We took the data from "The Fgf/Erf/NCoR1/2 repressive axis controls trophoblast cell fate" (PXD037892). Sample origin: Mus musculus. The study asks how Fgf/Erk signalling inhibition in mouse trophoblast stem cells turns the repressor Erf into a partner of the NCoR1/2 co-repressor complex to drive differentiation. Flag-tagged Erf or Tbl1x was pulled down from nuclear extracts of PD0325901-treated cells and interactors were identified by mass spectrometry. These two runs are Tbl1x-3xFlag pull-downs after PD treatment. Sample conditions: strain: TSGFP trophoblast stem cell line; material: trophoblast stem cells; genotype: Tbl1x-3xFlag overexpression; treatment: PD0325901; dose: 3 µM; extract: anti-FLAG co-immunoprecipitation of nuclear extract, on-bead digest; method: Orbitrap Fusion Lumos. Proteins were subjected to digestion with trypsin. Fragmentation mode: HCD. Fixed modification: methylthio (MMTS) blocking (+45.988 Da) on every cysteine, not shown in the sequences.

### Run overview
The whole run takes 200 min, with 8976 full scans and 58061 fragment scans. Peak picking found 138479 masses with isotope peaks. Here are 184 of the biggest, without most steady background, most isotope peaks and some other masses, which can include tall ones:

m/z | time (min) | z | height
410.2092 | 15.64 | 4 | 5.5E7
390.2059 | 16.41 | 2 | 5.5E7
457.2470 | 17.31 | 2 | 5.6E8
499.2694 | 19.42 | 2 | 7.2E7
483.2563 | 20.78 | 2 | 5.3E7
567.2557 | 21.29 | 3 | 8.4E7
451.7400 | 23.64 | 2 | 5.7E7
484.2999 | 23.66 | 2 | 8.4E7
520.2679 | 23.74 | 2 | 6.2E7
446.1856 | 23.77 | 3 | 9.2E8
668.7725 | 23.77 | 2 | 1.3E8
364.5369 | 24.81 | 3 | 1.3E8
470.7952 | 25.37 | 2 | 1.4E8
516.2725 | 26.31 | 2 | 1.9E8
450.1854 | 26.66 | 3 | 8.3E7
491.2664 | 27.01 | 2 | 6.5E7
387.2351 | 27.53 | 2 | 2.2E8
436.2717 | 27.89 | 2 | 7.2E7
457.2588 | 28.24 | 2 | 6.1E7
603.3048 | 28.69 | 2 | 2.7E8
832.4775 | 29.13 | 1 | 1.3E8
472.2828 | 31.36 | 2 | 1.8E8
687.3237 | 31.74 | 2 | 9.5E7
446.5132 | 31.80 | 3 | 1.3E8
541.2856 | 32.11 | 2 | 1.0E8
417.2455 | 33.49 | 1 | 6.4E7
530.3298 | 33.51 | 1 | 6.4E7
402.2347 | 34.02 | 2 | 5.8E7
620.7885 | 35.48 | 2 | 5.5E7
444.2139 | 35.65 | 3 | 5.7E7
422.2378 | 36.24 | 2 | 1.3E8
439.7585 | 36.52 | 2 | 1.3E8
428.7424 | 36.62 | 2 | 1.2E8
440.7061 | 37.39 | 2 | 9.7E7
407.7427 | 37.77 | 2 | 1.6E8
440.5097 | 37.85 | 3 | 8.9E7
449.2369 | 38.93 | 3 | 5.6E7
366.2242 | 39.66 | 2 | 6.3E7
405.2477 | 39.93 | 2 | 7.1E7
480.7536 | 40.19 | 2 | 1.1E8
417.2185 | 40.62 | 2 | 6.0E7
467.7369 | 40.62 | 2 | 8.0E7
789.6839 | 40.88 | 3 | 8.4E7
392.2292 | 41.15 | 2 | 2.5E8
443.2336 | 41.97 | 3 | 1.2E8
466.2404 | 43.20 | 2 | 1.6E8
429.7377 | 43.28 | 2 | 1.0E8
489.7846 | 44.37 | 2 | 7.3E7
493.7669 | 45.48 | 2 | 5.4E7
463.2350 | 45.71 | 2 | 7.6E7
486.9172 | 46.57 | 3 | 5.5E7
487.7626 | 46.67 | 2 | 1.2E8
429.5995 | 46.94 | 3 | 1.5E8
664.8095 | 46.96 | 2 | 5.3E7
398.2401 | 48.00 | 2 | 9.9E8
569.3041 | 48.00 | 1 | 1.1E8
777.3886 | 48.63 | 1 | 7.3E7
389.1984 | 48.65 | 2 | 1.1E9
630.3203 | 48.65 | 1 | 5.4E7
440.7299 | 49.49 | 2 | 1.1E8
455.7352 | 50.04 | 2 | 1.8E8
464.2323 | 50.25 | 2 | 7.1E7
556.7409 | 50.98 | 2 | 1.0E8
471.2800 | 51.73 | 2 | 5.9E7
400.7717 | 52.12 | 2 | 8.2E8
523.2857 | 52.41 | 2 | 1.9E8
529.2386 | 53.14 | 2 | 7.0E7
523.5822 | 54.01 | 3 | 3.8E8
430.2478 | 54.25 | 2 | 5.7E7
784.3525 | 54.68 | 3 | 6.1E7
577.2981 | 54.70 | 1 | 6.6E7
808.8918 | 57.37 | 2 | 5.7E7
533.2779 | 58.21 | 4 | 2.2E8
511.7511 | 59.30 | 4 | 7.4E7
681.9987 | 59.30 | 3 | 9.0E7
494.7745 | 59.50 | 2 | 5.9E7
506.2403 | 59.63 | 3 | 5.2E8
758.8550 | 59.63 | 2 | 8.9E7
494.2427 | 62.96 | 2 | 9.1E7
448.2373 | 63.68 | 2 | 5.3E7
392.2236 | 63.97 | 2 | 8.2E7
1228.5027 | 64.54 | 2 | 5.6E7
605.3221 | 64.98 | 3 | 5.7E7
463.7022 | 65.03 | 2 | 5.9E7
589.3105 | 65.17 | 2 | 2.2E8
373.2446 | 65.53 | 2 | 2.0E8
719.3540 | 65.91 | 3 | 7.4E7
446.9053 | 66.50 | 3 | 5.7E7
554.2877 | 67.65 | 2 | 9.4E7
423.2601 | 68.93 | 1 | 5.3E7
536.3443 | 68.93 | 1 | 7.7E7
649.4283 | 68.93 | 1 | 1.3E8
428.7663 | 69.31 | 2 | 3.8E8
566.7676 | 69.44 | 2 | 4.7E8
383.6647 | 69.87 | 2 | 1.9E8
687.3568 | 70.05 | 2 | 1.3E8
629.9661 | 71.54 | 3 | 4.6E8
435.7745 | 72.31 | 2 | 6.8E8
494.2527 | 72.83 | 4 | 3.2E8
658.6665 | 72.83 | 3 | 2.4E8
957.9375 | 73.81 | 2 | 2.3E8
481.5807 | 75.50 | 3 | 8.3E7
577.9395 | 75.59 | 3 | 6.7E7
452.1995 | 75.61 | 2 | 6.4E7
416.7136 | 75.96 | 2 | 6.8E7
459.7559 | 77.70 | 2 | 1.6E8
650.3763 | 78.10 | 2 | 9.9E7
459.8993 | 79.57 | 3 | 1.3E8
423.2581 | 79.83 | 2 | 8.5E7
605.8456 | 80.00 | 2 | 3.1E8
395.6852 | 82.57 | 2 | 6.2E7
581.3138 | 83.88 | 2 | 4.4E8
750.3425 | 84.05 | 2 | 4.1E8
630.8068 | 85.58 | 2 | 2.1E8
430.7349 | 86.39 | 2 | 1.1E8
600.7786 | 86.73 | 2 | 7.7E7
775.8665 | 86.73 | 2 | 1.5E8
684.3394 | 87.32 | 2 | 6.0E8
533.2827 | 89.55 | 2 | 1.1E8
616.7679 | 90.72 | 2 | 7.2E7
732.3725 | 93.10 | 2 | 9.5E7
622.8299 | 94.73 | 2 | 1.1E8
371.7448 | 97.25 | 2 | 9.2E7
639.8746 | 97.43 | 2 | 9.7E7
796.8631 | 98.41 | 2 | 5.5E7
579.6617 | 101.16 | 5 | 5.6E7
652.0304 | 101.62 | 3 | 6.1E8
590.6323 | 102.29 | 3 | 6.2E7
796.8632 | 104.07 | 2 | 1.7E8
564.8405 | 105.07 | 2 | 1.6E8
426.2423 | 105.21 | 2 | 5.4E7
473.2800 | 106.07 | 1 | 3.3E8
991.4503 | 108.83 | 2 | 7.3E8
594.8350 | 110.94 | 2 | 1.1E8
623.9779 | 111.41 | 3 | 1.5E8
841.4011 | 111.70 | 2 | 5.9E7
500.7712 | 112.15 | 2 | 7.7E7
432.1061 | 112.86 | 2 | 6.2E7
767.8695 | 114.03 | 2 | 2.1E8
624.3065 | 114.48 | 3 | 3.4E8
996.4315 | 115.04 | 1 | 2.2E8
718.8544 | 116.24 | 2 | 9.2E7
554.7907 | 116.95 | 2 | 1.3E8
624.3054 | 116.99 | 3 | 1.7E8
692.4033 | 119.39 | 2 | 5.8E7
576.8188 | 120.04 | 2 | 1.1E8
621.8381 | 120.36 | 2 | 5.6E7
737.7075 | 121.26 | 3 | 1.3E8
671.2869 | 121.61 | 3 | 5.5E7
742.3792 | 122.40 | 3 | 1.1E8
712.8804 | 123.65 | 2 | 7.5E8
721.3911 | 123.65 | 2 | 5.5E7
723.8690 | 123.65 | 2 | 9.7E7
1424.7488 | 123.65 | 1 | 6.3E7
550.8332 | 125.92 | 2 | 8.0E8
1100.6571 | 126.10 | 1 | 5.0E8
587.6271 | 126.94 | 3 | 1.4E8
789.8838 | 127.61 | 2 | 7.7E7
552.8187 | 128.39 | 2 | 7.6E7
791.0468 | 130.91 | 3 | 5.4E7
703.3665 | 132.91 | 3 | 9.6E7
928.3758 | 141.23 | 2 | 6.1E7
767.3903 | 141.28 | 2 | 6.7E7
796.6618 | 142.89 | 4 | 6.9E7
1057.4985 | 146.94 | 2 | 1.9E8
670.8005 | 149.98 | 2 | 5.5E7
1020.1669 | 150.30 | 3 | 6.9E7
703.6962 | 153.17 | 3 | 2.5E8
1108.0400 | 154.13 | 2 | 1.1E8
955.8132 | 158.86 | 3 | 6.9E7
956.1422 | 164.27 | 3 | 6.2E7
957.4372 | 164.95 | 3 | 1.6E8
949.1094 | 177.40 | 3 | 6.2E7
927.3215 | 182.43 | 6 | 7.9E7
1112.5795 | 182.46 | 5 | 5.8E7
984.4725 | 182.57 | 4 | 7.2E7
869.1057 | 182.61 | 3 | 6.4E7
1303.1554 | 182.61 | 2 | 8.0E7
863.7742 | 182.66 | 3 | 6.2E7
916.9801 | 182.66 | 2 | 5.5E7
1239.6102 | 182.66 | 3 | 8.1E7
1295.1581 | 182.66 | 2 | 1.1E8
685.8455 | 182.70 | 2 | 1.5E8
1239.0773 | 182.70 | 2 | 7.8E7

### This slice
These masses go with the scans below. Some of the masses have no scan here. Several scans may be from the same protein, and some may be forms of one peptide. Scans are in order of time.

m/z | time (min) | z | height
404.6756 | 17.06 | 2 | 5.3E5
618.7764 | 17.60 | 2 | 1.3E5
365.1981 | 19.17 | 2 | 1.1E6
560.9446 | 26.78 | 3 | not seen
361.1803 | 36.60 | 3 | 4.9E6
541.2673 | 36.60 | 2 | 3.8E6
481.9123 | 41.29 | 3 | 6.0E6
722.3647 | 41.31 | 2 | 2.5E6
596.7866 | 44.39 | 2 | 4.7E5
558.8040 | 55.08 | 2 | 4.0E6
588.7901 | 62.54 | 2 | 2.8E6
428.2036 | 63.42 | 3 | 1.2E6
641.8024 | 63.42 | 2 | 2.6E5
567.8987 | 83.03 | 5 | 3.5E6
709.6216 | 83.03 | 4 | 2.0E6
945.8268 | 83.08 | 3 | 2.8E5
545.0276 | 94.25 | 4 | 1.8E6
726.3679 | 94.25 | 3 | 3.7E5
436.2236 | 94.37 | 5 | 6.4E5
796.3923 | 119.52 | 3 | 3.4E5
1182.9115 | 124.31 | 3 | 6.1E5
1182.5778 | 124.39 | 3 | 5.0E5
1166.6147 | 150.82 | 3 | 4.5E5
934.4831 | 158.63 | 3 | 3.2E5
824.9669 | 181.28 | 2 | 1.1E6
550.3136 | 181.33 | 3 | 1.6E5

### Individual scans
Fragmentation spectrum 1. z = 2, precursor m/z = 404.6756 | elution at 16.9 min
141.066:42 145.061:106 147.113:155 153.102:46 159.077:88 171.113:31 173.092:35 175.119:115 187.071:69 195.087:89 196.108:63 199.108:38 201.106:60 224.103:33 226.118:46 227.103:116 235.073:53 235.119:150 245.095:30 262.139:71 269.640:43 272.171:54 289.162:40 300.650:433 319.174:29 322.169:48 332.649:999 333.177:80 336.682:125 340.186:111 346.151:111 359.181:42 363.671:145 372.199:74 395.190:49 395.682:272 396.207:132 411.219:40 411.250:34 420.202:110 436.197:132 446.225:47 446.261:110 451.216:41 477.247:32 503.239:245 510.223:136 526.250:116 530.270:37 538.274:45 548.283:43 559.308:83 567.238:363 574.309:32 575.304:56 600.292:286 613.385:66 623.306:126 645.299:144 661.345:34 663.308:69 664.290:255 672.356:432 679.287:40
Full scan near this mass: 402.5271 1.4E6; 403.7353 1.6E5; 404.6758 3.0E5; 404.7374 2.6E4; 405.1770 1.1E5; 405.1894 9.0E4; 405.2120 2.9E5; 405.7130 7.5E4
Annotated peaks:
175.119  y1 +R
289.162  y2 +N
436.197  y3 +M[Oxidation]
567.238  y4 +M
664.290  y5 +P
332.649  y5++
145.061  b2 +GS
372.199  y3-CH4SO
503.239  y4-CH4SO
600.292  y5-CH4SO
300.650  y5-CH4SO++
224.103  b3-H2O
Assignment: GSPMM[Oxidation]NR (prob. 65%) or GSPM[Oxidation]MNR (prob. 30%)
Too few site-determining ions to place the modification firmly.

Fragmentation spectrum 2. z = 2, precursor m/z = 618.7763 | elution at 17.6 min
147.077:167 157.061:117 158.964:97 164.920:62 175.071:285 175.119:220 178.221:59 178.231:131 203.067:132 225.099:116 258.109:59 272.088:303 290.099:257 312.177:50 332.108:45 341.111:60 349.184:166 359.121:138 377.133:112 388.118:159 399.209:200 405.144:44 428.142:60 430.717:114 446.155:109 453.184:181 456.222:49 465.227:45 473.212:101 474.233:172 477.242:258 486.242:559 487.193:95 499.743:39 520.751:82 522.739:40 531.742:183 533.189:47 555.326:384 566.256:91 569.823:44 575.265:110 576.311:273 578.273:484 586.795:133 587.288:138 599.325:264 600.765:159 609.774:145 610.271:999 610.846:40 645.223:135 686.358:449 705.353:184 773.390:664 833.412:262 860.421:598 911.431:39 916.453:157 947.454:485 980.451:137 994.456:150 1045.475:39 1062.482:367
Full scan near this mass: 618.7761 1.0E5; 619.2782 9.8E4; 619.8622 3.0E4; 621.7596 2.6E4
Annotated peaks:
175.119  y1 +R
312.177  y2 +H
399.209  y3 +S
486.242  y4 +S
599.325  y5 +L
686.358  y6 +S
773.390  y7 +S
860.421  y8 +S
430.717  y8++
947.454  y9 +S
474.233  y9++
1062.482  y10 +D
531.742  y10++
575.265  y11++ +S
175.071  b2 +SS
290.099  b3 +D
377.133  b4 +S
465.227  y9-H2O++
522.739  y10-H2O++
566.256  y11-H2O++
157.061  b2-H2O
272.088  b3-H2O
359.121  b4-H2O
446.155  b5-H2O
533.189  b6-H2O
147.077  a2
609.774  parent-H2O++
203.067  internal SD
225.099  internal SH
Assignment: SSDSSSSLSSHR (prob. 99%)

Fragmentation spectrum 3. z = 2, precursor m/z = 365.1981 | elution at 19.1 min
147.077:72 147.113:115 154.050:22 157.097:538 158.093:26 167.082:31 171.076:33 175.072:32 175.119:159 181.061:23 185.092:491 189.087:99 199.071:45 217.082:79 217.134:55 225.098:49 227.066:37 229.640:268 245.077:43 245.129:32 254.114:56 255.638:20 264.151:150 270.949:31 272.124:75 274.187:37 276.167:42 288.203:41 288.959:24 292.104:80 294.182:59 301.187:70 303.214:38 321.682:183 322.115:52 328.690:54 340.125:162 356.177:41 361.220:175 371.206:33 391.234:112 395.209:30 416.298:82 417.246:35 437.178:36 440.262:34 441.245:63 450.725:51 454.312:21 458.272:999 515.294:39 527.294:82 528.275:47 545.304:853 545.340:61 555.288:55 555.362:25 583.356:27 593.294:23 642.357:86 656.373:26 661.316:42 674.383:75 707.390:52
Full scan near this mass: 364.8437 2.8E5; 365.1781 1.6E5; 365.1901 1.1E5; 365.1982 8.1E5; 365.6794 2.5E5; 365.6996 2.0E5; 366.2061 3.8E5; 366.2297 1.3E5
Annotated peaks:
175.119  y1 +R
274.187  y2 +V
361.220  y3 +S
458.272  y4 +P
229.640  y4++
545.304  y5 +S
642.357  y6 +P
321.682  y6++
185.092  b2 +SP
272.124  b3 +S
158.093  y1-NH3
440.262  y4-H2O
441.245  y4-NH3
527.294  y5-H2O
528.275  y5-NH3
264.151  y5-H2O++
167.082  b2-H2O
254.114  b3-H2O
157.097  a2
Assignment: SPSPSVR (prob. 99%)

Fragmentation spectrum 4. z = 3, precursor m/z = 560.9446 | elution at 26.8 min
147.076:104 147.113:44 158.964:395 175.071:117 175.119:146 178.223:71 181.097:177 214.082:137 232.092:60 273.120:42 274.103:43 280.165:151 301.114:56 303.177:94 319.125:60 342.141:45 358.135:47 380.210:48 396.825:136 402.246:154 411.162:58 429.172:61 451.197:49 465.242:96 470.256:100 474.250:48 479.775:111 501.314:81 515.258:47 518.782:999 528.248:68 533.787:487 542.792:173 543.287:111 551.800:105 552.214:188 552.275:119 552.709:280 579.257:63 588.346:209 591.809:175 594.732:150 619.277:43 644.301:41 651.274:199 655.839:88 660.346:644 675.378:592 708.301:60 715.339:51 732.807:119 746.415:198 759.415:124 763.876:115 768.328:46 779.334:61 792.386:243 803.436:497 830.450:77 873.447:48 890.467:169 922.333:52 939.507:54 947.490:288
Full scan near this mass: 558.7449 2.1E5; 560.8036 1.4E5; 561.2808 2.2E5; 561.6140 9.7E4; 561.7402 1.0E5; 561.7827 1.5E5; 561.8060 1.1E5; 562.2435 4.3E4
Annotated peaks:
175.119  y1 +R
543.287  y10++
591.809  y11++ +P
655.839  y12++ +Q
763.876  y14++ +SE
792.386  y15++ +G
Assignment: PGSEQPGRPGSHGYVR (prob. 85%)

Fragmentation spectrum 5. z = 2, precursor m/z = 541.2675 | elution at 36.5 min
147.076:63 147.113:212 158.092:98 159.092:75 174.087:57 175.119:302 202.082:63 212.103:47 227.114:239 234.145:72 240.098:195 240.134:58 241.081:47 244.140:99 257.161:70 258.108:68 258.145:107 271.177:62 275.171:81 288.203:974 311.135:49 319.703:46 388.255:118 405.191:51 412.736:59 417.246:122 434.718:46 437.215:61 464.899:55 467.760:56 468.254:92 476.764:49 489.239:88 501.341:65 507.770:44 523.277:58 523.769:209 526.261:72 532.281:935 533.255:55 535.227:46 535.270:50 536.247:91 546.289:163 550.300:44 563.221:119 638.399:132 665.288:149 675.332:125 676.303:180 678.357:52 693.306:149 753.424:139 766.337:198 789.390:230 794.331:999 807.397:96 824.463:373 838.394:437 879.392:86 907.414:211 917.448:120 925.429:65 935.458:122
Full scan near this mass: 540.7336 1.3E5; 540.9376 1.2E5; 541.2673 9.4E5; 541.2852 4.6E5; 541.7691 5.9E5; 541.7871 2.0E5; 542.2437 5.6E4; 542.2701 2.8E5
Annotated peaks:
175.119  y1 +R
288.203  y2 +L
417.246  y3 +E
546.289  y4 +E
675.332  y5 +E
838.394  y6 +Y
244.140  b2 +SR
536.247  b4 +YE
665.288  b5 +E
794.331  b6 +E
907.414  b7 +L
158.092  y1-NH3
271.177  y2-NH3
489.239  y7-NH3++
227.114  b2-NH3
766.337  a6
Assignment: SRYEEELR (prob. 99%)

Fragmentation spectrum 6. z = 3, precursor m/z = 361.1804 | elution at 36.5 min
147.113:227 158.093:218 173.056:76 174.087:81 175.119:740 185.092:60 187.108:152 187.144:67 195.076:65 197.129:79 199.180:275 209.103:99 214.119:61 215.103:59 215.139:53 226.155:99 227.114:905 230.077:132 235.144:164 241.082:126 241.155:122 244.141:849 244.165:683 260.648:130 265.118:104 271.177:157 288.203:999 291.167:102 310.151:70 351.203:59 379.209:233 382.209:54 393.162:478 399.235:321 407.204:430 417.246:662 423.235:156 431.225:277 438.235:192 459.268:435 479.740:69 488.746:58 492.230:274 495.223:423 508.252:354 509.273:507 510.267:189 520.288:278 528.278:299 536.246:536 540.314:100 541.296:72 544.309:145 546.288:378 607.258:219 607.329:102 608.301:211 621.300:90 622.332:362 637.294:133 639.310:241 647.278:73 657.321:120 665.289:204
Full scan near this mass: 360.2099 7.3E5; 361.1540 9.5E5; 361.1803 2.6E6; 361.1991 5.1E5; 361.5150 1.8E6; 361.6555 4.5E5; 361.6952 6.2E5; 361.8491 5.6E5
Same neutral mass as scan 5, at another charge and at about the same time. Recurring here: that scan's b2, b4, b5, y1, y2, y3 and y4.
Annotated peaks:
175.119  y1 +R
288.203  y2 +L
417.246  y3 +E
546.288  y4 +E
244.141  b2 +SR
407.204  b3 +Y
536.246  b4 +E
665.289  b5 +E
158.093  y1-NH3
271.177  y2-NH3
399.235  y3-H2O
528.278  y4-H2O
657.321  y5-H2O
488.746  y7-H2O++
227.114  b2-NH3
647.278  b5-H2O
379.209  a3
508.252  a4
637.294  a5
Assignment: SRYEEELR (prob. 99%)

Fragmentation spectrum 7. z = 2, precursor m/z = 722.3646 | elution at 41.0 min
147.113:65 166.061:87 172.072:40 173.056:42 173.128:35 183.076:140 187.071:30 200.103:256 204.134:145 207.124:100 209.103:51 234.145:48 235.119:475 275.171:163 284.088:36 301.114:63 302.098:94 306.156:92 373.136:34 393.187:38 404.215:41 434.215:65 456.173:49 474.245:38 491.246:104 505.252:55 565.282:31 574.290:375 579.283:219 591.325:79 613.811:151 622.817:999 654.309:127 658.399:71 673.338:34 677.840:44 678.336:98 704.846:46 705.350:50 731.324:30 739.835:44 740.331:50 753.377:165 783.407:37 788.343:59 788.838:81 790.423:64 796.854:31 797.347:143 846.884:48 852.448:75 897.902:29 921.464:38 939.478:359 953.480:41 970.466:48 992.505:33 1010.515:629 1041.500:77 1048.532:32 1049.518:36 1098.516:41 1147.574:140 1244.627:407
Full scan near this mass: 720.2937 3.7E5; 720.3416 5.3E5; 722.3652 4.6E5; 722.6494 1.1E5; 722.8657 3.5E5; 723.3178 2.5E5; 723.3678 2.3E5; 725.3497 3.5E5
Annotated peaks:
147.113  y1 +K
204.134  y2 +G
275.171  y3 +A
404.215  y4 +E
491.246  y5 +S
654.309  y6 +Y
753.377  y7 +V
852.448  y8 +V
939.478  y9 +S
1010.515  y10 +A
1147.574  y11 +H
574.290  y11++
1244.627  y12 +P
622.817  y12++
200.103  b2 +AQ
434.215  b4 +PH
505.252  b5 +A
790.423  b8 +SVV
953.480  b9 +Y
921.464  y9-H2O
992.505  y10-H2O
565.282  y11-H2O++
613.811  y12-H2O++
677.840  y13-H2O++
678.336  y13-NH3++
183.076  b2-NH3
673.338  b7-H2O
207.124  internal PH-CO
209.103  internal HA
235.119  internal PH
306.156  internal PHA
393.187  internal PHAS
591.325  internal PHASVV
Assignment: AQPHASVVYSEAGK (prob. 99%)

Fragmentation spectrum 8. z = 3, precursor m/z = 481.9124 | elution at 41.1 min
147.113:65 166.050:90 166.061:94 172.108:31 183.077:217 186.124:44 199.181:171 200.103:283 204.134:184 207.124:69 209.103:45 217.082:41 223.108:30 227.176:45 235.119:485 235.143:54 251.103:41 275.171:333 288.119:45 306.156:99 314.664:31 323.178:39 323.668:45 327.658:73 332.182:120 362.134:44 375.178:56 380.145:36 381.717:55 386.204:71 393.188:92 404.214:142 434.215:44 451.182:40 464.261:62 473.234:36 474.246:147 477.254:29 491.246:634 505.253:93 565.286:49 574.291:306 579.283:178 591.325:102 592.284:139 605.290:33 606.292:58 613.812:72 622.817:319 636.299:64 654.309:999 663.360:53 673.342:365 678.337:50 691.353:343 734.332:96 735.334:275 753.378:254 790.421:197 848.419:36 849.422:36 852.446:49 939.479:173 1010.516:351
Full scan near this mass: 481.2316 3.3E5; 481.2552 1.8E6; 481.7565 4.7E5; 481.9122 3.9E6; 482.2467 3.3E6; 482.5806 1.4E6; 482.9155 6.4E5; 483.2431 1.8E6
Same neutral mass as scan 7, in a different charge state and at about the same time. Recurring here: that scan's y5, y6, y7, y8, y9, y10, y11++ and y12++.
Annotated peaks:
147.113  y1 +K
204.134  y2 +G
275.171  y3 +A
404.214  y4 +E
491.246  y5 +S
654.309  y6 +Y
327.658  y6++
753.378  y7 +V
852.446  y8 +V
939.479  y9 +S
1010.516  y10 +A
574.291  y11++ +H
622.817  y12++ +P
200.103  b2 +AQ
434.215  b4 +PH
505.253  b5 +A
592.284  b6 +S
691.353  b7 +V
790.421  b8 +V
186.124  y2-H2O
386.204  y4-H2O
473.234  y5-H2O
636.299  y6-H2O
565.286  y11-H2O++
613.812  y12-H2O++
678.337  y13-NH3++
183.077  b2-NH3
673.342  b7-H2O
172.108  a2
477.254  a5
663.360  a7
207.124  internal PH-CO
209.103  internal HA
217.082  internal SE
223.108  internal YS-CO
235.119  internal PH
251.103  internal YS
288.119  internal SEA
306.156  internal PHA
362.134  internal YSE-H2O
380.145  internal YSE
393.188  internal PHAS
451.182  internal YSEA
591.325  internal PHASVV
Assignment: AQPHASVVYSEAGK (prob. 99%)

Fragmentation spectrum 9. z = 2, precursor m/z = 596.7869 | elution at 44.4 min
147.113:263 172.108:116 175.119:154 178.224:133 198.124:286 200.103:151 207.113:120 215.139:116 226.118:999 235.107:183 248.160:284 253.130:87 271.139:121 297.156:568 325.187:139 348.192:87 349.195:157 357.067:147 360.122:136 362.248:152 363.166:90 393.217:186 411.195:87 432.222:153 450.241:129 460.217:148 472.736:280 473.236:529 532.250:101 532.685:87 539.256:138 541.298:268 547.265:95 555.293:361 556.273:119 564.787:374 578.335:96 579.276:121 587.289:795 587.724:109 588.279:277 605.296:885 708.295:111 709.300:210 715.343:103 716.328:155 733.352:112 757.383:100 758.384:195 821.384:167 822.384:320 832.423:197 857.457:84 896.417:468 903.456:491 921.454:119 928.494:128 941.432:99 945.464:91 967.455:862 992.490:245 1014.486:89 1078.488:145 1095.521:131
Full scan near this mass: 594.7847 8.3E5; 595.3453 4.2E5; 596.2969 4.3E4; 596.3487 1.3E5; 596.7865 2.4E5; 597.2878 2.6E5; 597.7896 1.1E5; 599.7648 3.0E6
Annotated peaks:
147.113  y1 +K
393.217  y3 +M[Oxidation]V
605.296  y5 +PD
733.352  y6 +Q
896.417  y7 +Y
967.455  y8 +A
1095.521  y9 +Q
226.118  b2 +PQ
297.156  b3 +A
460.217  b4 +Y
588.279  b5 +Q
541.298  y5-CH4SO
587.289  y5-H2O
715.343  y6-H2O
716.328  y6-NH3
832.423  y7-CH4SO
903.456  y8-CH4SO
1078.488  y9-NH3
539.256  y9-H2O++
198.124  a2
432.222  a4
564.787  parent-CH4SO++
172.108  internal QA-CO
200.103  internal QA
207.113  internal AY-CO
235.107  internal AY
360.122  internal PDM[Oxidation]
363.166  internal QAY
Assignment: PQAYQPDM[Oxidation]VK (prob. 99%)

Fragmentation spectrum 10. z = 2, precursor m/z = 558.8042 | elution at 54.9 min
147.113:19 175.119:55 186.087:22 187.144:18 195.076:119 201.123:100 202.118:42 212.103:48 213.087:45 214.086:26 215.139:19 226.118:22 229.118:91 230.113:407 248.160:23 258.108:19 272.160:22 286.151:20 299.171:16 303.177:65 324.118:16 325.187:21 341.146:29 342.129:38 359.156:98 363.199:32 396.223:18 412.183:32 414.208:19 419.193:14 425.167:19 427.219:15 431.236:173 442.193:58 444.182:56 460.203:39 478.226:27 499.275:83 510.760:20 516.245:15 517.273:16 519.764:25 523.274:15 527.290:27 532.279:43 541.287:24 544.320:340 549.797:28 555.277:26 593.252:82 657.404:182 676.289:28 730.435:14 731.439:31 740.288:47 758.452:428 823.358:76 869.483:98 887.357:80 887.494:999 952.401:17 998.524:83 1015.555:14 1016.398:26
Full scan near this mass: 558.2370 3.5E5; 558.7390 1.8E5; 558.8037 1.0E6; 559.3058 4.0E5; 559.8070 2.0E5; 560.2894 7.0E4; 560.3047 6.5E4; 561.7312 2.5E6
Annotated peaks:
175.119  y1 +R
303.177  y2 +Q
431.236  y3 +Q
544.320  y4 +L
657.404  y5 +I
758.452  y6 +T
887.494  y7 +E
1015.555  y8 +Q
230.113  b2 +TQ
359.156  b3 +E
460.203  b4 +T
286.151  y2-NH3
414.208  y3-NH3
527.290  y4-NH3
869.483  y7-H2O
998.524  y8-NH3
499.275  y8-H2O++
212.103  b2-H2O
213.087  b2-NH3
341.146  b3-H2O
342.129  b3-NH3
442.193  b4-H2O
555.277  b5-H2O
202.118  a2
549.797  parent-H2O++
187.144  internal TI-CO
215.139  internal TI
258.108  internal QE
Assignment: TQETILQQR (prob. 99%)

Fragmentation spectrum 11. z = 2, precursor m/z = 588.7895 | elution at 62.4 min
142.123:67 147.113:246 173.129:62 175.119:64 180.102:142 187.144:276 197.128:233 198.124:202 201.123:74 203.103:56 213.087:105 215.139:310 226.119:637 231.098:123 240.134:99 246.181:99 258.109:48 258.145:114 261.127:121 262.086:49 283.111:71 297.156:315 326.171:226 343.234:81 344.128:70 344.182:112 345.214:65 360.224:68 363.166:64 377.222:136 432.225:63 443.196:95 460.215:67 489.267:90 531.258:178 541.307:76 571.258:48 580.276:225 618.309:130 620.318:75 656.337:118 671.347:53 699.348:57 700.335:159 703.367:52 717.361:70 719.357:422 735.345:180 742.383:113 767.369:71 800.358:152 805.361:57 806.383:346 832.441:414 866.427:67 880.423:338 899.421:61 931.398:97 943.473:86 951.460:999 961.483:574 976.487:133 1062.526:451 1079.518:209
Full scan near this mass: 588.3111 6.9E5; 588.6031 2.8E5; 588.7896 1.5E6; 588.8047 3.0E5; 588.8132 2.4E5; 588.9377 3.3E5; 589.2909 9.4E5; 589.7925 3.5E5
Against scan 9, this peptide measures about 15.99 Da lighter. Recurring here: that scan's b2, b3, b4 and y1. Shifted by that mass: that scan's y3 to 377.222, y6 to 717.361, y7 to 880.423, y8 to 951.460, y9 to 1079.518.
Annotated peaks:
147.113  y1 +K
246.181  y2 +V
377.222  y3 +M
717.361  y6 +QPD
880.423  y7 +Y
951.460  y8 +A
1079.518  y9 +Q
226.119  b2 +PQ
297.156  b3 +A
460.215  b4 +Y
800.358  b7 +QPD
931.398  b8 +M
699.348  y6-H2O
700.335  y6-NH3
531.258  y9-H2O++
443.196  b4-NH3
198.124  a2
432.225  a4
580.276  parent-NH3++
213.087  internal PD
344.128  internal PDM
363.166  internal QAY
Assignment: PQAYQPDMVK (prob. 99%)

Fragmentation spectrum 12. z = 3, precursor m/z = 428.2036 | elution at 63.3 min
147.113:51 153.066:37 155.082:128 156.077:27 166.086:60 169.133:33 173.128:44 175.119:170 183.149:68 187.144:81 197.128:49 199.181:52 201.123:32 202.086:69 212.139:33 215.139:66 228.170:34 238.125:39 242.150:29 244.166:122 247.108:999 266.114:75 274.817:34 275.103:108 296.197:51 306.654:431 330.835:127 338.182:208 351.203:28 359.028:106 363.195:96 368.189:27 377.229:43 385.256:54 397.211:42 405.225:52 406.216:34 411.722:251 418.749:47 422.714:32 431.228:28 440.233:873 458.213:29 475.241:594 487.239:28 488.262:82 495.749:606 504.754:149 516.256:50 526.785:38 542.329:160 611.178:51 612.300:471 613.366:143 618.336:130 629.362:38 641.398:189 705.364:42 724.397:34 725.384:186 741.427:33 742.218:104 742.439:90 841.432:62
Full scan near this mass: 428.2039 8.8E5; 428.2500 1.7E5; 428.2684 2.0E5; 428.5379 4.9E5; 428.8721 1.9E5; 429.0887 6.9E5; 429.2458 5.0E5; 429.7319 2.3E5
Annotated peaks:
175.119  y1 +R
338.182  y2 +Y
475.241  y3 +H
238.125  y3++
612.300  y4 +H
306.654  y4++
725.384  y5 +L
363.195  y5++
411.722  y6++ +P
440.233  y7++ +G
504.754  y8++ +E
275.103  b2 +[Gln->pyro-Glu]-QY
458.213  y3-NH3
495.749  y8-H2O++
247.108  a2
155.082  internal GP
397.211  internal EGPL
405.225  internal GPLH
Assignment: [Gln->pyro-Glu]-QYEGPLHHYR (prob. 99%)

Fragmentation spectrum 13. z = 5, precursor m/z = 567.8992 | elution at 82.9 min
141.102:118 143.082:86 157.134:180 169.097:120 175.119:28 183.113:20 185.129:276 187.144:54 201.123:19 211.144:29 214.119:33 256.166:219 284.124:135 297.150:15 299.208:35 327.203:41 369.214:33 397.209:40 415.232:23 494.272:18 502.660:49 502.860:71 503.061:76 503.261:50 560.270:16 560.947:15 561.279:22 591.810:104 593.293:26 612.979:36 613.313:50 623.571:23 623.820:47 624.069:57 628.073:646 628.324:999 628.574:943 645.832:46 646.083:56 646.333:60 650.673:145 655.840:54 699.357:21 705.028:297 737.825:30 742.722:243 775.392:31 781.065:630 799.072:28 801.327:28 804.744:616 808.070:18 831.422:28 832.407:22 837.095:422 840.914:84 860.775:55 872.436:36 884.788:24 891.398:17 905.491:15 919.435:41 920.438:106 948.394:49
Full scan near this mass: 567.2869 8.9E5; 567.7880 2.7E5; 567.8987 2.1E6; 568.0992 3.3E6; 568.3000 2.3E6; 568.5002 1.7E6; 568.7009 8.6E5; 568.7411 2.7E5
Compared with scan 4, this peptide measures about 1154.65 Da heavier. Shared peaks include that scan's y1, y11++ and y12++.
Annotated peaks:
175.119  y1 +R
494.272  y4 +GYV
775.392  y7 +GSH
872.436  y8 +P
591.810  y11++ +PGR
655.840  y12++ +Q
840.914  y16++
560.947  y16+++
612.979  y17+++ +R
650.673  y18+++ +L
705.028  y19+++ +Y
742.722  y20+++ +L
781.065  y21+++ +D
804.744  y22+++ +A
837.095  y23+++ +P
860.775  y24+++ +A
185.129  b2 +IA
256.166  b3 +A
327.203  b4 +A
832.407  y16-NH3++
157.134  a2
299.208  a4
141.102  internal AP-CO
143.082  internal AA
169.097  internal AP
214.119  internal AAA
284.124  internal PAD
397.209  internal PADL
560.270  internal PADLY
561.279  y16+++ iso1
613.313  y17+++ iso1
Assignment: IAAAPADLYLRPGSEQPGRPGSHGYVR (prob. 99%)

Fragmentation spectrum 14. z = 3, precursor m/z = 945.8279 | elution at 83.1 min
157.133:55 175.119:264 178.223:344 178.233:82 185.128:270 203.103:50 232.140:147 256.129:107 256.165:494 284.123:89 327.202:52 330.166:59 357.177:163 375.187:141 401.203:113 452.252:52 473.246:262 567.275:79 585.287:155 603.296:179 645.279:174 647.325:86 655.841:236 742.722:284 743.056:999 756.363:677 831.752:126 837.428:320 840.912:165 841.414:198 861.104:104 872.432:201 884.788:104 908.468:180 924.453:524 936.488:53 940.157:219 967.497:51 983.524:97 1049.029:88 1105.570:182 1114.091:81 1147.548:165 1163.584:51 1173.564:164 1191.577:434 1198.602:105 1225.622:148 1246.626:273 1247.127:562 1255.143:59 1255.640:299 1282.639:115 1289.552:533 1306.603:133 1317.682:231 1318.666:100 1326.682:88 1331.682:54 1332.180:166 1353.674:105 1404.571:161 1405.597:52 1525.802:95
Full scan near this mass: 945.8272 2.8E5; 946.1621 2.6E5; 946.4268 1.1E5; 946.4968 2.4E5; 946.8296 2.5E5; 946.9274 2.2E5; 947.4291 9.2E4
The same neutral mass as scan 13, at another charge and at about the same time. Recurring here: scan 13's b2, b3, b4, y1, y8, y12++ and y16++.
Annotated peaks:
175.119  y1 +R
872.432  y8
655.841  y12++
840.912  y16++
1255.143  y23++
185.128  b2 +IA
256.165  b3 +A
327.202  b4 +A
1525.802  b15
647.325  y12-NH3++
1246.626  y23-NH3++
157.133  a2
940.157  parent-NH3+++
284.123  internal PAD
841.414  y16++ iso1
1247.127  y23-NH3++ iso1
Assignment: IAAAPADLYLRPGSEQPGRPGSHGYVR (prob. 90%)

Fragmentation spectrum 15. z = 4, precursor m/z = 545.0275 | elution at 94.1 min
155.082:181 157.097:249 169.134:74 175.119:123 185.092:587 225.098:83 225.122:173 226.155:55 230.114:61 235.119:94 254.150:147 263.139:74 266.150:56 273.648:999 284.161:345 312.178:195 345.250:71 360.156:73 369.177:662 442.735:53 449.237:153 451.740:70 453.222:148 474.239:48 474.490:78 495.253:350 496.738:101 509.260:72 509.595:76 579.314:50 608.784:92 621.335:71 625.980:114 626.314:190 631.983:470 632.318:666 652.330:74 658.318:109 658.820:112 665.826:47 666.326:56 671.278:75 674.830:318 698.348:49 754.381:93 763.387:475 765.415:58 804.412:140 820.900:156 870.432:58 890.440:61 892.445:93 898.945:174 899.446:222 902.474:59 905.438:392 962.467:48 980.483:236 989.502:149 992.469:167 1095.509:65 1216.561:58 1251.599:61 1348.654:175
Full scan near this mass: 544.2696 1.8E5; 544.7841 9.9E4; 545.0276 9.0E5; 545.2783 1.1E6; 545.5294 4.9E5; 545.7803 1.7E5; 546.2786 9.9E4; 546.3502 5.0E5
Annotated peaks:
175.119  y1 +R
312.178  y2 +H
449.237  y3 +H
225.122  y3++
273.648  y4++ +P
905.438  y7 +PFD
453.222  y7++
992.469  y8 +S
496.738  y8++
1216.561  y10 +SH
608.784  y10++
658.318  y11++ +V
763.387  y13++ +PI
509.260  y13+++
820.900  y14++ +D
870.432  y15++ +V
898.945  y16++ +G
631.983  y17+++ +P
474.239  y17++++
185.092  b2 +SP
284.161  b3 +V
652.330  b7
754.381  y13-H2O++
890.440  y16-NH3++
266.150  b3-H2O
157.097  a2
155.082  internal PG
225.098  internal SH
235.119  internal PH
254.150  internal VPG
360.156  internal PFD
369.177  internal PGVD
579.314  internal PGVDPI
621.335  internal PIVSHS
474.490  y17++++ iso1
509.595  y13+++ iso1
632.318  y17+++ iso1
658.820  y11++ iso1
899.446  y16++ iso1
Assignment: SPVPGVDPIVSHSPFDPHHR (prob. 99%)

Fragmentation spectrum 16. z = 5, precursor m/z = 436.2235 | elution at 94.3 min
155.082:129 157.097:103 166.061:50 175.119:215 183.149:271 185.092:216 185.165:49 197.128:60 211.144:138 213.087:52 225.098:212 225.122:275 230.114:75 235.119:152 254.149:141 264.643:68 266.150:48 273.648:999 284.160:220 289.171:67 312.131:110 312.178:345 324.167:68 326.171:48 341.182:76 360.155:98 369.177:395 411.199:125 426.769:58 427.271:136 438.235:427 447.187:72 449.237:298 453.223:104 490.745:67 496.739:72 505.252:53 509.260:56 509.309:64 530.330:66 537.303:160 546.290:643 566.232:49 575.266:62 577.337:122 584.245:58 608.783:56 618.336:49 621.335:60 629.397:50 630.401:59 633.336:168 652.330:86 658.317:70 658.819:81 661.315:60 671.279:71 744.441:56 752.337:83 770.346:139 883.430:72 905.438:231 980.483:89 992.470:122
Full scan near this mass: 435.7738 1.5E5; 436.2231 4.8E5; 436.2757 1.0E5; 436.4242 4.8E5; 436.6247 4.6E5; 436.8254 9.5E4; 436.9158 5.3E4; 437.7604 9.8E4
Same neutral mass as scan 15, in a different charge state and at about the same time. Shared peaks include scan 15's y4++, y7, y7++, y8, y8++, y10++, y11++ and y13+++.
Annotated peaks:
175.119  y1 +R
312.178  y2 +H
449.237  y3 +H
225.122  y3++
546.290  y4 +P
273.648  y4++
661.315  y5 +D
905.438  y7 +PF
453.223  y7++
992.470  y8 +S
496.739  y8++
608.783  y10++ +SH
658.317  y11++ +V
509.260  y13+++ +PI
185.092  b2 +SP
284.160  b3 +V
438.235  b5 +PG
537.303  b6 +V
652.330  b7 +D
266.150  b3-H2O
157.097  a2
509.309  a6
155.082  internal PG
183.149  internal PI-CO
197.128  internal PV
211.144  internal PI
213.087  internal DP
225.098  internal SH
235.119  internal PH
254.149  internal VPG
312.131  internal SHS
324.167  internal VSH
326.171  internal DPI
360.155  internal PFD
369.177  internal PGVD
411.199  internal VSHS
447.187  internal SPFD
621.335  internal PIVSHS
658.819  y11++ iso1
Assignment: SPVPGVDPIVSHSPFDPHHR (prob. 99%)

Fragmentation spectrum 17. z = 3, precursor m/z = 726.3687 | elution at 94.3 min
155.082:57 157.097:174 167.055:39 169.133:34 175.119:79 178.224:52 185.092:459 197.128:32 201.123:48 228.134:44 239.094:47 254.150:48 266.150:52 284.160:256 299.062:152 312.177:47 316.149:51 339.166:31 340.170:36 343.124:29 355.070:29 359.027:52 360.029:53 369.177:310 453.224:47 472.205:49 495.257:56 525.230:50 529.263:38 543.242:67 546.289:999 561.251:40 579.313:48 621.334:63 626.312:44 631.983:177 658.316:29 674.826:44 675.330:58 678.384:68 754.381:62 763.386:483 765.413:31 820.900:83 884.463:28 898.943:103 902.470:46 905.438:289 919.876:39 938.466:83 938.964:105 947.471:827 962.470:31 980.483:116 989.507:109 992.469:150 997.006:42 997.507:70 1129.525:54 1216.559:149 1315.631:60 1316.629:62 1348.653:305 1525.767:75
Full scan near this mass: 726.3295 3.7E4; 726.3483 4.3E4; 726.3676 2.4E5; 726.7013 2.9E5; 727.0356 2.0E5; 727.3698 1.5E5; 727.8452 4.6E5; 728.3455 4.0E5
The same neutral mass as scan 16, in a different charge state and at about the same time. Shared peaks include scan 16's b3, y1, y2, y4, y7, y7++, y8 and y11++.
Annotated peaks:
175.119  y1 +R
312.177  y2 +H
546.289  y4 +PH
905.438  y7 +PFD
453.224  y7++
992.469  y8 +S
1129.525  y9 +H
1216.559  y10 +S
1315.631  y11 +V
658.316  y11++
1525.767  y13 +PI
763.386  y13++
820.900  y14++ +D
898.943  y16++ +GV
947.471  y17++ +P
631.983  y17+++
997.006  y18++ +V
185.092  b2 +SP
284.160  b3 +V
529.263  y4-NH3
754.381  y13-H2O++
938.466  y17-H2O++
938.964  y17-NH3++
266.150  b3-H2O
157.097  a2
155.082  internal PG
169.133  internal PV-CO
197.128  internal PV
254.150  internal VPG
369.177  internal PGVD
579.313  internal PGVDPI
621.334  internal PIVSHS
997.507  y18++ iso1
1316.629  y11 iso1
Assignment: SPVPGVDPIVSHSPFDPHHR (prob. 99%)

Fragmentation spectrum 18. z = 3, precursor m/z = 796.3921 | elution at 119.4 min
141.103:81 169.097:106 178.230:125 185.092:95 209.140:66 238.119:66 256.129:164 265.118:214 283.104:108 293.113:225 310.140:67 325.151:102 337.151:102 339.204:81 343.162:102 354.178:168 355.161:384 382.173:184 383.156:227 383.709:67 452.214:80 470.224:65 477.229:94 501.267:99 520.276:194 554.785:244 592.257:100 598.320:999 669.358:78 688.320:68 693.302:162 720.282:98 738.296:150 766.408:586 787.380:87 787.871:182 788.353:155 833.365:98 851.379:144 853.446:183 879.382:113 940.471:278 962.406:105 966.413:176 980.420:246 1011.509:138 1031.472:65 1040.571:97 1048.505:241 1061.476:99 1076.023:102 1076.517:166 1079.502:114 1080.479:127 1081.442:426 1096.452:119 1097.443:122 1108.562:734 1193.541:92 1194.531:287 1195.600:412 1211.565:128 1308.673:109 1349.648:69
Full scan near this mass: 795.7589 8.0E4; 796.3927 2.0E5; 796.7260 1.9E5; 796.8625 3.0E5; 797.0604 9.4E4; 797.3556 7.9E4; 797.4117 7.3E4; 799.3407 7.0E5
Annotated peaks:
501.267  y4
598.320  y5 +P
669.358  y6 +A
766.408  y7 +P
383.709  y7++
853.446  y8 +S
940.471  y9 +S
1011.509  y10 +A
1108.562  y11 +P
554.785  y11++
1195.600  y12 +S
1308.673  y13 +I
293.113  b2 +YE
738.296  b7
851.379  b8 +I
980.420  b9 +E
720.282  b7-H2O
833.365  b8-H2O
962.406  b9-H2O
1061.476  b10-H2O
265.118  a2
141.103  internal PA-CO
169.097  internal PA
185.092  internal SP
238.119  internal SPA-H2O
256.129  internal SPA
337.151  internal PQE-H2O
343.162  internal SPAS
355.161  internal PQE
452.214  internal PPQE
Assignment: YETASDAIEVISPASSPAPPQEK (prob. 99%)

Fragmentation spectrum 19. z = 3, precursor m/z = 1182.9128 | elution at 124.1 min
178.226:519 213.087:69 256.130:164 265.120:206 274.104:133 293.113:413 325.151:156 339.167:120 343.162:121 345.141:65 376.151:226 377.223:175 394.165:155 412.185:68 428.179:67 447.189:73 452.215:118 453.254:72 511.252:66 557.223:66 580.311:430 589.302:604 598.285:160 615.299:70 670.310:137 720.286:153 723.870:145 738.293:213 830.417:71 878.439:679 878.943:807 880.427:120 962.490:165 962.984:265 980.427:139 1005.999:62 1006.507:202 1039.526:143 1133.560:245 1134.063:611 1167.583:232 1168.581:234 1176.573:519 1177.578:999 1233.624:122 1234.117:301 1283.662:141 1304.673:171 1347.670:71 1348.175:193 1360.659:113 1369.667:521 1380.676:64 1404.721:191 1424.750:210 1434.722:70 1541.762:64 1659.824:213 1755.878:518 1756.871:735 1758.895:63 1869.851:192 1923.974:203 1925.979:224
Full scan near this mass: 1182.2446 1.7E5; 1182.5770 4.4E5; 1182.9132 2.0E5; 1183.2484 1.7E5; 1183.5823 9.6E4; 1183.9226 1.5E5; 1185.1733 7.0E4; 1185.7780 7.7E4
Annotated peaks:
377.223  y3 +MVK
589.302  y5 +PD
880.427  y7 +YQ
1176.573  y10 +PQA
1304.673  y11 +K
1755.878  y15
878.439  y15++
1923.974  y17 +PA
962.490  y17++
1005.999  y18++ +S
1133.560  y21++ +PAS
1347.670  y25++
293.113  b2 +YE
394.165  b3 +T
738.293  b7
980.427  b9 +IE
1233.624  b24++
1168.581  y22-NH3++
376.151  b3-H2O
447.189  b4-H2O
720.286  b7-H2O
265.120  a2
256.130  internal SPA
274.104  internal ASD
343.162  internal SPAS
345.141  internal ASDA
452.215  internal PPQE
511.252  internal PASSPA
580.311  internal PPQEK
878.943  y15++ iso1
962.984  y17++ iso1
1006.507  y18++ iso1
1134.063  y21++ iso1
1177.578  y10 iso1
1234.117  b24++ iso1
1348.175  y25++ iso1
1756.871  y15 iso1
Assignment: YETASDAIEVISPASSPAPPQEKPQAYQPDMVK via the M+2 peak (prob. 65%) or YETASDAIEVISPASSPAPPQ[Deamidated]EKPQAYQPDMVK via the M+1 peak (prob. 25%)
A deamidated peptide is hard to tell from a heavier isotope of the unmodified one.

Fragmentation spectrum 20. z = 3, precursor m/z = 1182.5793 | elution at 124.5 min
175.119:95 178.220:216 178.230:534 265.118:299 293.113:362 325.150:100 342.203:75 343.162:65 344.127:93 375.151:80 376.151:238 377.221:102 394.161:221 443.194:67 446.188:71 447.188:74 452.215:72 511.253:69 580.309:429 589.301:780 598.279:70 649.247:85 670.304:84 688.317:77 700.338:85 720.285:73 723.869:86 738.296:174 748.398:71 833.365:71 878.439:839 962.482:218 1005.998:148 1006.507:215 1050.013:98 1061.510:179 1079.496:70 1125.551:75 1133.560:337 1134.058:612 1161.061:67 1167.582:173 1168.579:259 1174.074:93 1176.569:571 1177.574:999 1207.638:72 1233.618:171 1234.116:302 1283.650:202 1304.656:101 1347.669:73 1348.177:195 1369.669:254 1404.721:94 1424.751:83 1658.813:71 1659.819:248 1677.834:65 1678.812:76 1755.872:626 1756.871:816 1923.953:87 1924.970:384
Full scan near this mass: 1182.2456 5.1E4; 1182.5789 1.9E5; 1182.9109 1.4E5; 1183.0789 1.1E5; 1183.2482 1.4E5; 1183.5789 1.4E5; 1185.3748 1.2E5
Annotated peaks:
377.221  y3 +MVK
589.301  y5 +PD
1176.569  y10
1304.656  y11 +K
1658.813  y14 +PQE
1755.872  y15 +P
878.439  y15++
1923.953  y17 +PA
962.482  y17++
1005.998  y18++ +S
1133.560  y21++ +PAS
1347.669  y25++
293.113  b2 +YE
394.161  b3 +T
738.296  b7
1079.496  b10 +IEV
1233.618  b24++
700.338  y6-NH3
1061.510  y9-H2O
376.151  b3-H2O
447.188  b4-H2O
649.247  b6-H2O
720.285  b7-H2O
833.365  b8-H2O
265.118  a2
342.203  internal IEV
343.162  internal SPAS
344.127  internal PDM
375.151  internal TASD
443.194  internal PDMV
452.215  internal PPQE
511.253  internal PASSPA
580.309  internal PPQEK
1006.507  y18++ iso1
1134.058  y21++ iso1
1177.574  y10 iso1
1234.116  b24++ iso1
1348.177  y25++ iso1
1659.819  y14 iso1
1756.871  y15 iso1
1924.970  y17 iso1
Assignment: YETASDAIEVISPASSPAPPQEKPQAYQPDMVK via the M+1 peak (prob. 90%)

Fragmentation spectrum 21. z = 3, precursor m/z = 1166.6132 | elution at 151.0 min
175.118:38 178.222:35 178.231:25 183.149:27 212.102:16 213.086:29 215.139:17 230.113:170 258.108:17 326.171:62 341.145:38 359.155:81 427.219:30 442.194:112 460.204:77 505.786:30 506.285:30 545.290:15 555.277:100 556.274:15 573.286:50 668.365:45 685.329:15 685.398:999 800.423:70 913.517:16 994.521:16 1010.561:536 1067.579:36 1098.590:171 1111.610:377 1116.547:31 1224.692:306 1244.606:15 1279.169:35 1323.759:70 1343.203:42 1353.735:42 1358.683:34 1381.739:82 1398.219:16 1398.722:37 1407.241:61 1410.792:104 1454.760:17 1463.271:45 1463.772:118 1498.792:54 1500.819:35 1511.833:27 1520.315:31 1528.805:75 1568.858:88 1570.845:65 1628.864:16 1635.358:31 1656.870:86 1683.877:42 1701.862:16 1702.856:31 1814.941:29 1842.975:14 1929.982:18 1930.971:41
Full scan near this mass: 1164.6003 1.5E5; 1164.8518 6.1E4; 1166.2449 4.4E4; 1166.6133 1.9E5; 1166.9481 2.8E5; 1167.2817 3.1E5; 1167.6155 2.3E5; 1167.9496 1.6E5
Against scan 10, this peptide measures about 2381.22 Da heavier. Shared peaks include that scan's b2, b3, b4 and y1.
Annotated peaks:
175.118  y1 +R
685.398  y6
800.423  y7 +D
913.517  y8 +L
1010.561  y9 +P
505.786  y9++
1111.610  y10 +T
1224.692  y11 +I
1323.759  y12 +V
1410.792  y13 +S
1511.833  y14 +T
1568.858  y15 +G
1683.877  y16 +N[Deamidated]
1463.271  y27++
230.113  b2 +TQ
359.155  b3 +E
460.204  b4 +T
573.286  b5 +I
1098.590  b9
1381.739  b12 +PSV
1528.805  b13 +F
1656.870  b14 +Q
1814.941  b16 +GT
1929.982  b17 +N[Deamidated]
1454.760  y27-NH3++
212.102  b2-H2O
213.086  b2-NH3
341.145  b3-H2O
442.194  b4-H2O
555.277  b5-H2O
668.365  b6-H2O
1398.219  b26-H2O++
545.290  a5
1500.819  a13
1628.864  a14
215.139  internal TI
258.108  internal QE
326.171  internal PLD
427.219  internal TPLD
506.285  y9++ iso1
1398.722  b26-H2O++ iso1
1463.772  y27++ iso1
1930.971  b17 iso1
Assignment: TQETILQQRPSVFQGTN[Deamidated]GTSVITPLDPTAQLR (prob. 99%)

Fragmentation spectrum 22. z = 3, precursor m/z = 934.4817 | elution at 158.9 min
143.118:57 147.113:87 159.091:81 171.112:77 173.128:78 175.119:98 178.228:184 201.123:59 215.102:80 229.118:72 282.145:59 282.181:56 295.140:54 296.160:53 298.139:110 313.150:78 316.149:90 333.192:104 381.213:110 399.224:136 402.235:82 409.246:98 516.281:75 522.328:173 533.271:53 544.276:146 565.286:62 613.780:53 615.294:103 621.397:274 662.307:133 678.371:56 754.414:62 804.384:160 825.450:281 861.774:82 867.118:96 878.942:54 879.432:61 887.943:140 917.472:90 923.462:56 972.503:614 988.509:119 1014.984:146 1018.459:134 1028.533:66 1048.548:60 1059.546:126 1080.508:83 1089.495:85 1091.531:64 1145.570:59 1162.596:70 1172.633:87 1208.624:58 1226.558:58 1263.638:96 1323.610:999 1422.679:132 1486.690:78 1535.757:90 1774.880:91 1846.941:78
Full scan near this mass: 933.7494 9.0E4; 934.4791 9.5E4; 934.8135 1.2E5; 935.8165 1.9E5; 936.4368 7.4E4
Annotated peaks:
175.119  y1 +R
615.294  y5
1018.459  y10
1089.495  y11 +A
1226.558  y12 +H
613.780  y12++
1323.610  y13 +P
662.307  y13++
1422.679  y14 +V
1535.757  y15 +L
1846.941  y18 +PTI
972.503  y19++ +P
1145.570  y22++ +TNM
171.112  b2 +GI
399.224  b4 +ID
381.213  b4-H2O
143.118  a2
201.123  internal ID-CO
229.118  internal ID
296.160  internal PPT
409.246  internal PPTI
522.328  internal PPTIL
621.397  internal PPTILV
Assignment: GIIDLTNMPPTILVPHAGGTSTPPMDR (prob. 99%)

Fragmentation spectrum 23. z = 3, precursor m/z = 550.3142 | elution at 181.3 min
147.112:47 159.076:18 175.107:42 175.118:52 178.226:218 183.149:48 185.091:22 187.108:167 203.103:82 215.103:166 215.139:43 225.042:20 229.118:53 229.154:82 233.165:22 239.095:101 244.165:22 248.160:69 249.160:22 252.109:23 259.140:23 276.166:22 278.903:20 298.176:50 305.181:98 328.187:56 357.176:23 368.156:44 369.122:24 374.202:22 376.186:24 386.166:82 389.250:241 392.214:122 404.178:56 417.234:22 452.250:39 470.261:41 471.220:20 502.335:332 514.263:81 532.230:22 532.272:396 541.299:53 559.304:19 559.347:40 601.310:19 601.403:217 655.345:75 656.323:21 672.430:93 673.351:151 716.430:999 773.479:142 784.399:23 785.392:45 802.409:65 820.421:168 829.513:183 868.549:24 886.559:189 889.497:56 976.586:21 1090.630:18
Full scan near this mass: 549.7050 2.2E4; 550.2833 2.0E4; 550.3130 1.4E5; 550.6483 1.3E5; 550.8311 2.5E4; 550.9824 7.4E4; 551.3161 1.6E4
Annotated peaks:
175.118  y1 +R
276.166  y2 +T
389.250  y3 +I
502.335  y4 +I
601.403  y5 +V
716.430  y6 +D
829.513  y7 +I
976.586  y8 +F
1090.630  y9 +N
203.103  b2 +TT
417.234  b4 +IT
559.304  b6 +AA
673.351  b7 +N
820.421  b8 +F
259.140  y2-NH3
185.091  b2-H2O
298.176  b3-H2O
470.261  b5-H2O
541.299  b6-H2O
655.345  b7-H2O
656.323  b7-NH3
802.409  b8-H2O
175.107  a2
187.108  internal DV-CO
215.103  internal DV
215.139  internal TI
229.118  internal ID
328.187  internal IDV
376.186  internal FID
Assignment: TTITAANFIDVIITR (prob. 99%)

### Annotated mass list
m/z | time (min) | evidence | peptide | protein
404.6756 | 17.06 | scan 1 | GSPMM[Oxidation]NR (site uncertain) | Ncor1
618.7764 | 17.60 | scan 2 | SSDSSSSLSSHR | Ncor1
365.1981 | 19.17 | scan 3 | SPSPSVR | Ncor1 (or a close relative)
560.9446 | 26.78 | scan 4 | PGSEQPGRPGSHGYVR | Ncor1
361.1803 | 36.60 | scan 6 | SRYEEELR | Ncor1
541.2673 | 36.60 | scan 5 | SRYEEELR | Ncor1
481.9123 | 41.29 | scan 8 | AQPHASVVYSEAGK | Ncor1
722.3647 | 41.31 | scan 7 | AQPHASVVYSEAGK | Ncor1
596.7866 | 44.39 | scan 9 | PQAYQPDM[Oxidation]VK | Ncor1
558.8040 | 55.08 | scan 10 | TQETILQQR | Ncor1
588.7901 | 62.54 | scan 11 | PQAYQPDMVK | Ncor1
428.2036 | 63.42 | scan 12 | [Gln->pyro-Glu]-QYEGPLHHYR | Ncor1
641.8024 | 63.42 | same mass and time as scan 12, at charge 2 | [Gln->pyro-Glu]-QYEGPLHHYR | Ncor1
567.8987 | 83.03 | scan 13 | IAAAPADLYLRPGSEQPGRPGSHGYVR | Ncor1
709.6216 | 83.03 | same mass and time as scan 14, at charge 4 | IAAAPADLYLRPGSEQPGRPGSHGYVR | Ncor1
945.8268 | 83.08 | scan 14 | IAAAPADLYLRPGSEQPGRPGSHGYVR | Ncor1
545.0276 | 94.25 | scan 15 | SPVPGVDPIVSHSPFDPHHR | Ncor1
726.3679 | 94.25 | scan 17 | SPVPGVDPIVSHSPFDPHHR | Ncor1
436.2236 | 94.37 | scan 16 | SPVPGVDPIVSHSPFDPHHR | Ncor1
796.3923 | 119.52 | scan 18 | YETASDAIEVISPASSPAPPQEK | Ncor1
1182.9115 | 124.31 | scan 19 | YETASDAIEVISPASSPAPPQEKPQAYQPDMVK via the M+2 peak (uncertain) | Ncor1
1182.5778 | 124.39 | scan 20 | YETASDAIEVISPASSPAPPQEKPQAYQPDMVK via the M+1 peak | Ncor1
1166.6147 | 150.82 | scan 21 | TQETILQQRPSVFQGTN[Deamidated]GTSVITPLDPTAQLR | Ncor1
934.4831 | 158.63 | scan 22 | GIIDLTNMPPTILVPHAGGTSTPPMDR | Ncor1
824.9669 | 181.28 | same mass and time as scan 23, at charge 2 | TTITAANFIDVIITR | Ncor1
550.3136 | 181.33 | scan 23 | TTITAANFIDVIITR | Ncor1

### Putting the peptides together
- Scans 1, 2, 3, 4, 5, 6, 7, 8, 9, 10, 11, 12, 13, 14, 15, 16, 17, 18, 19, 20, 21, 22 and 23: 16 peptides of Nuclear receptor corepressor 1 (Ncor1, Q60974). These scans cover residues 1504-1510, 1540-1559, 1657-1683, 1745-1810, 1908-1921, 1929-1936, 1941-1955, 1970-2014 and 2025-2034 of its 2453 residues. 1 of the peptides could also come from a close relative.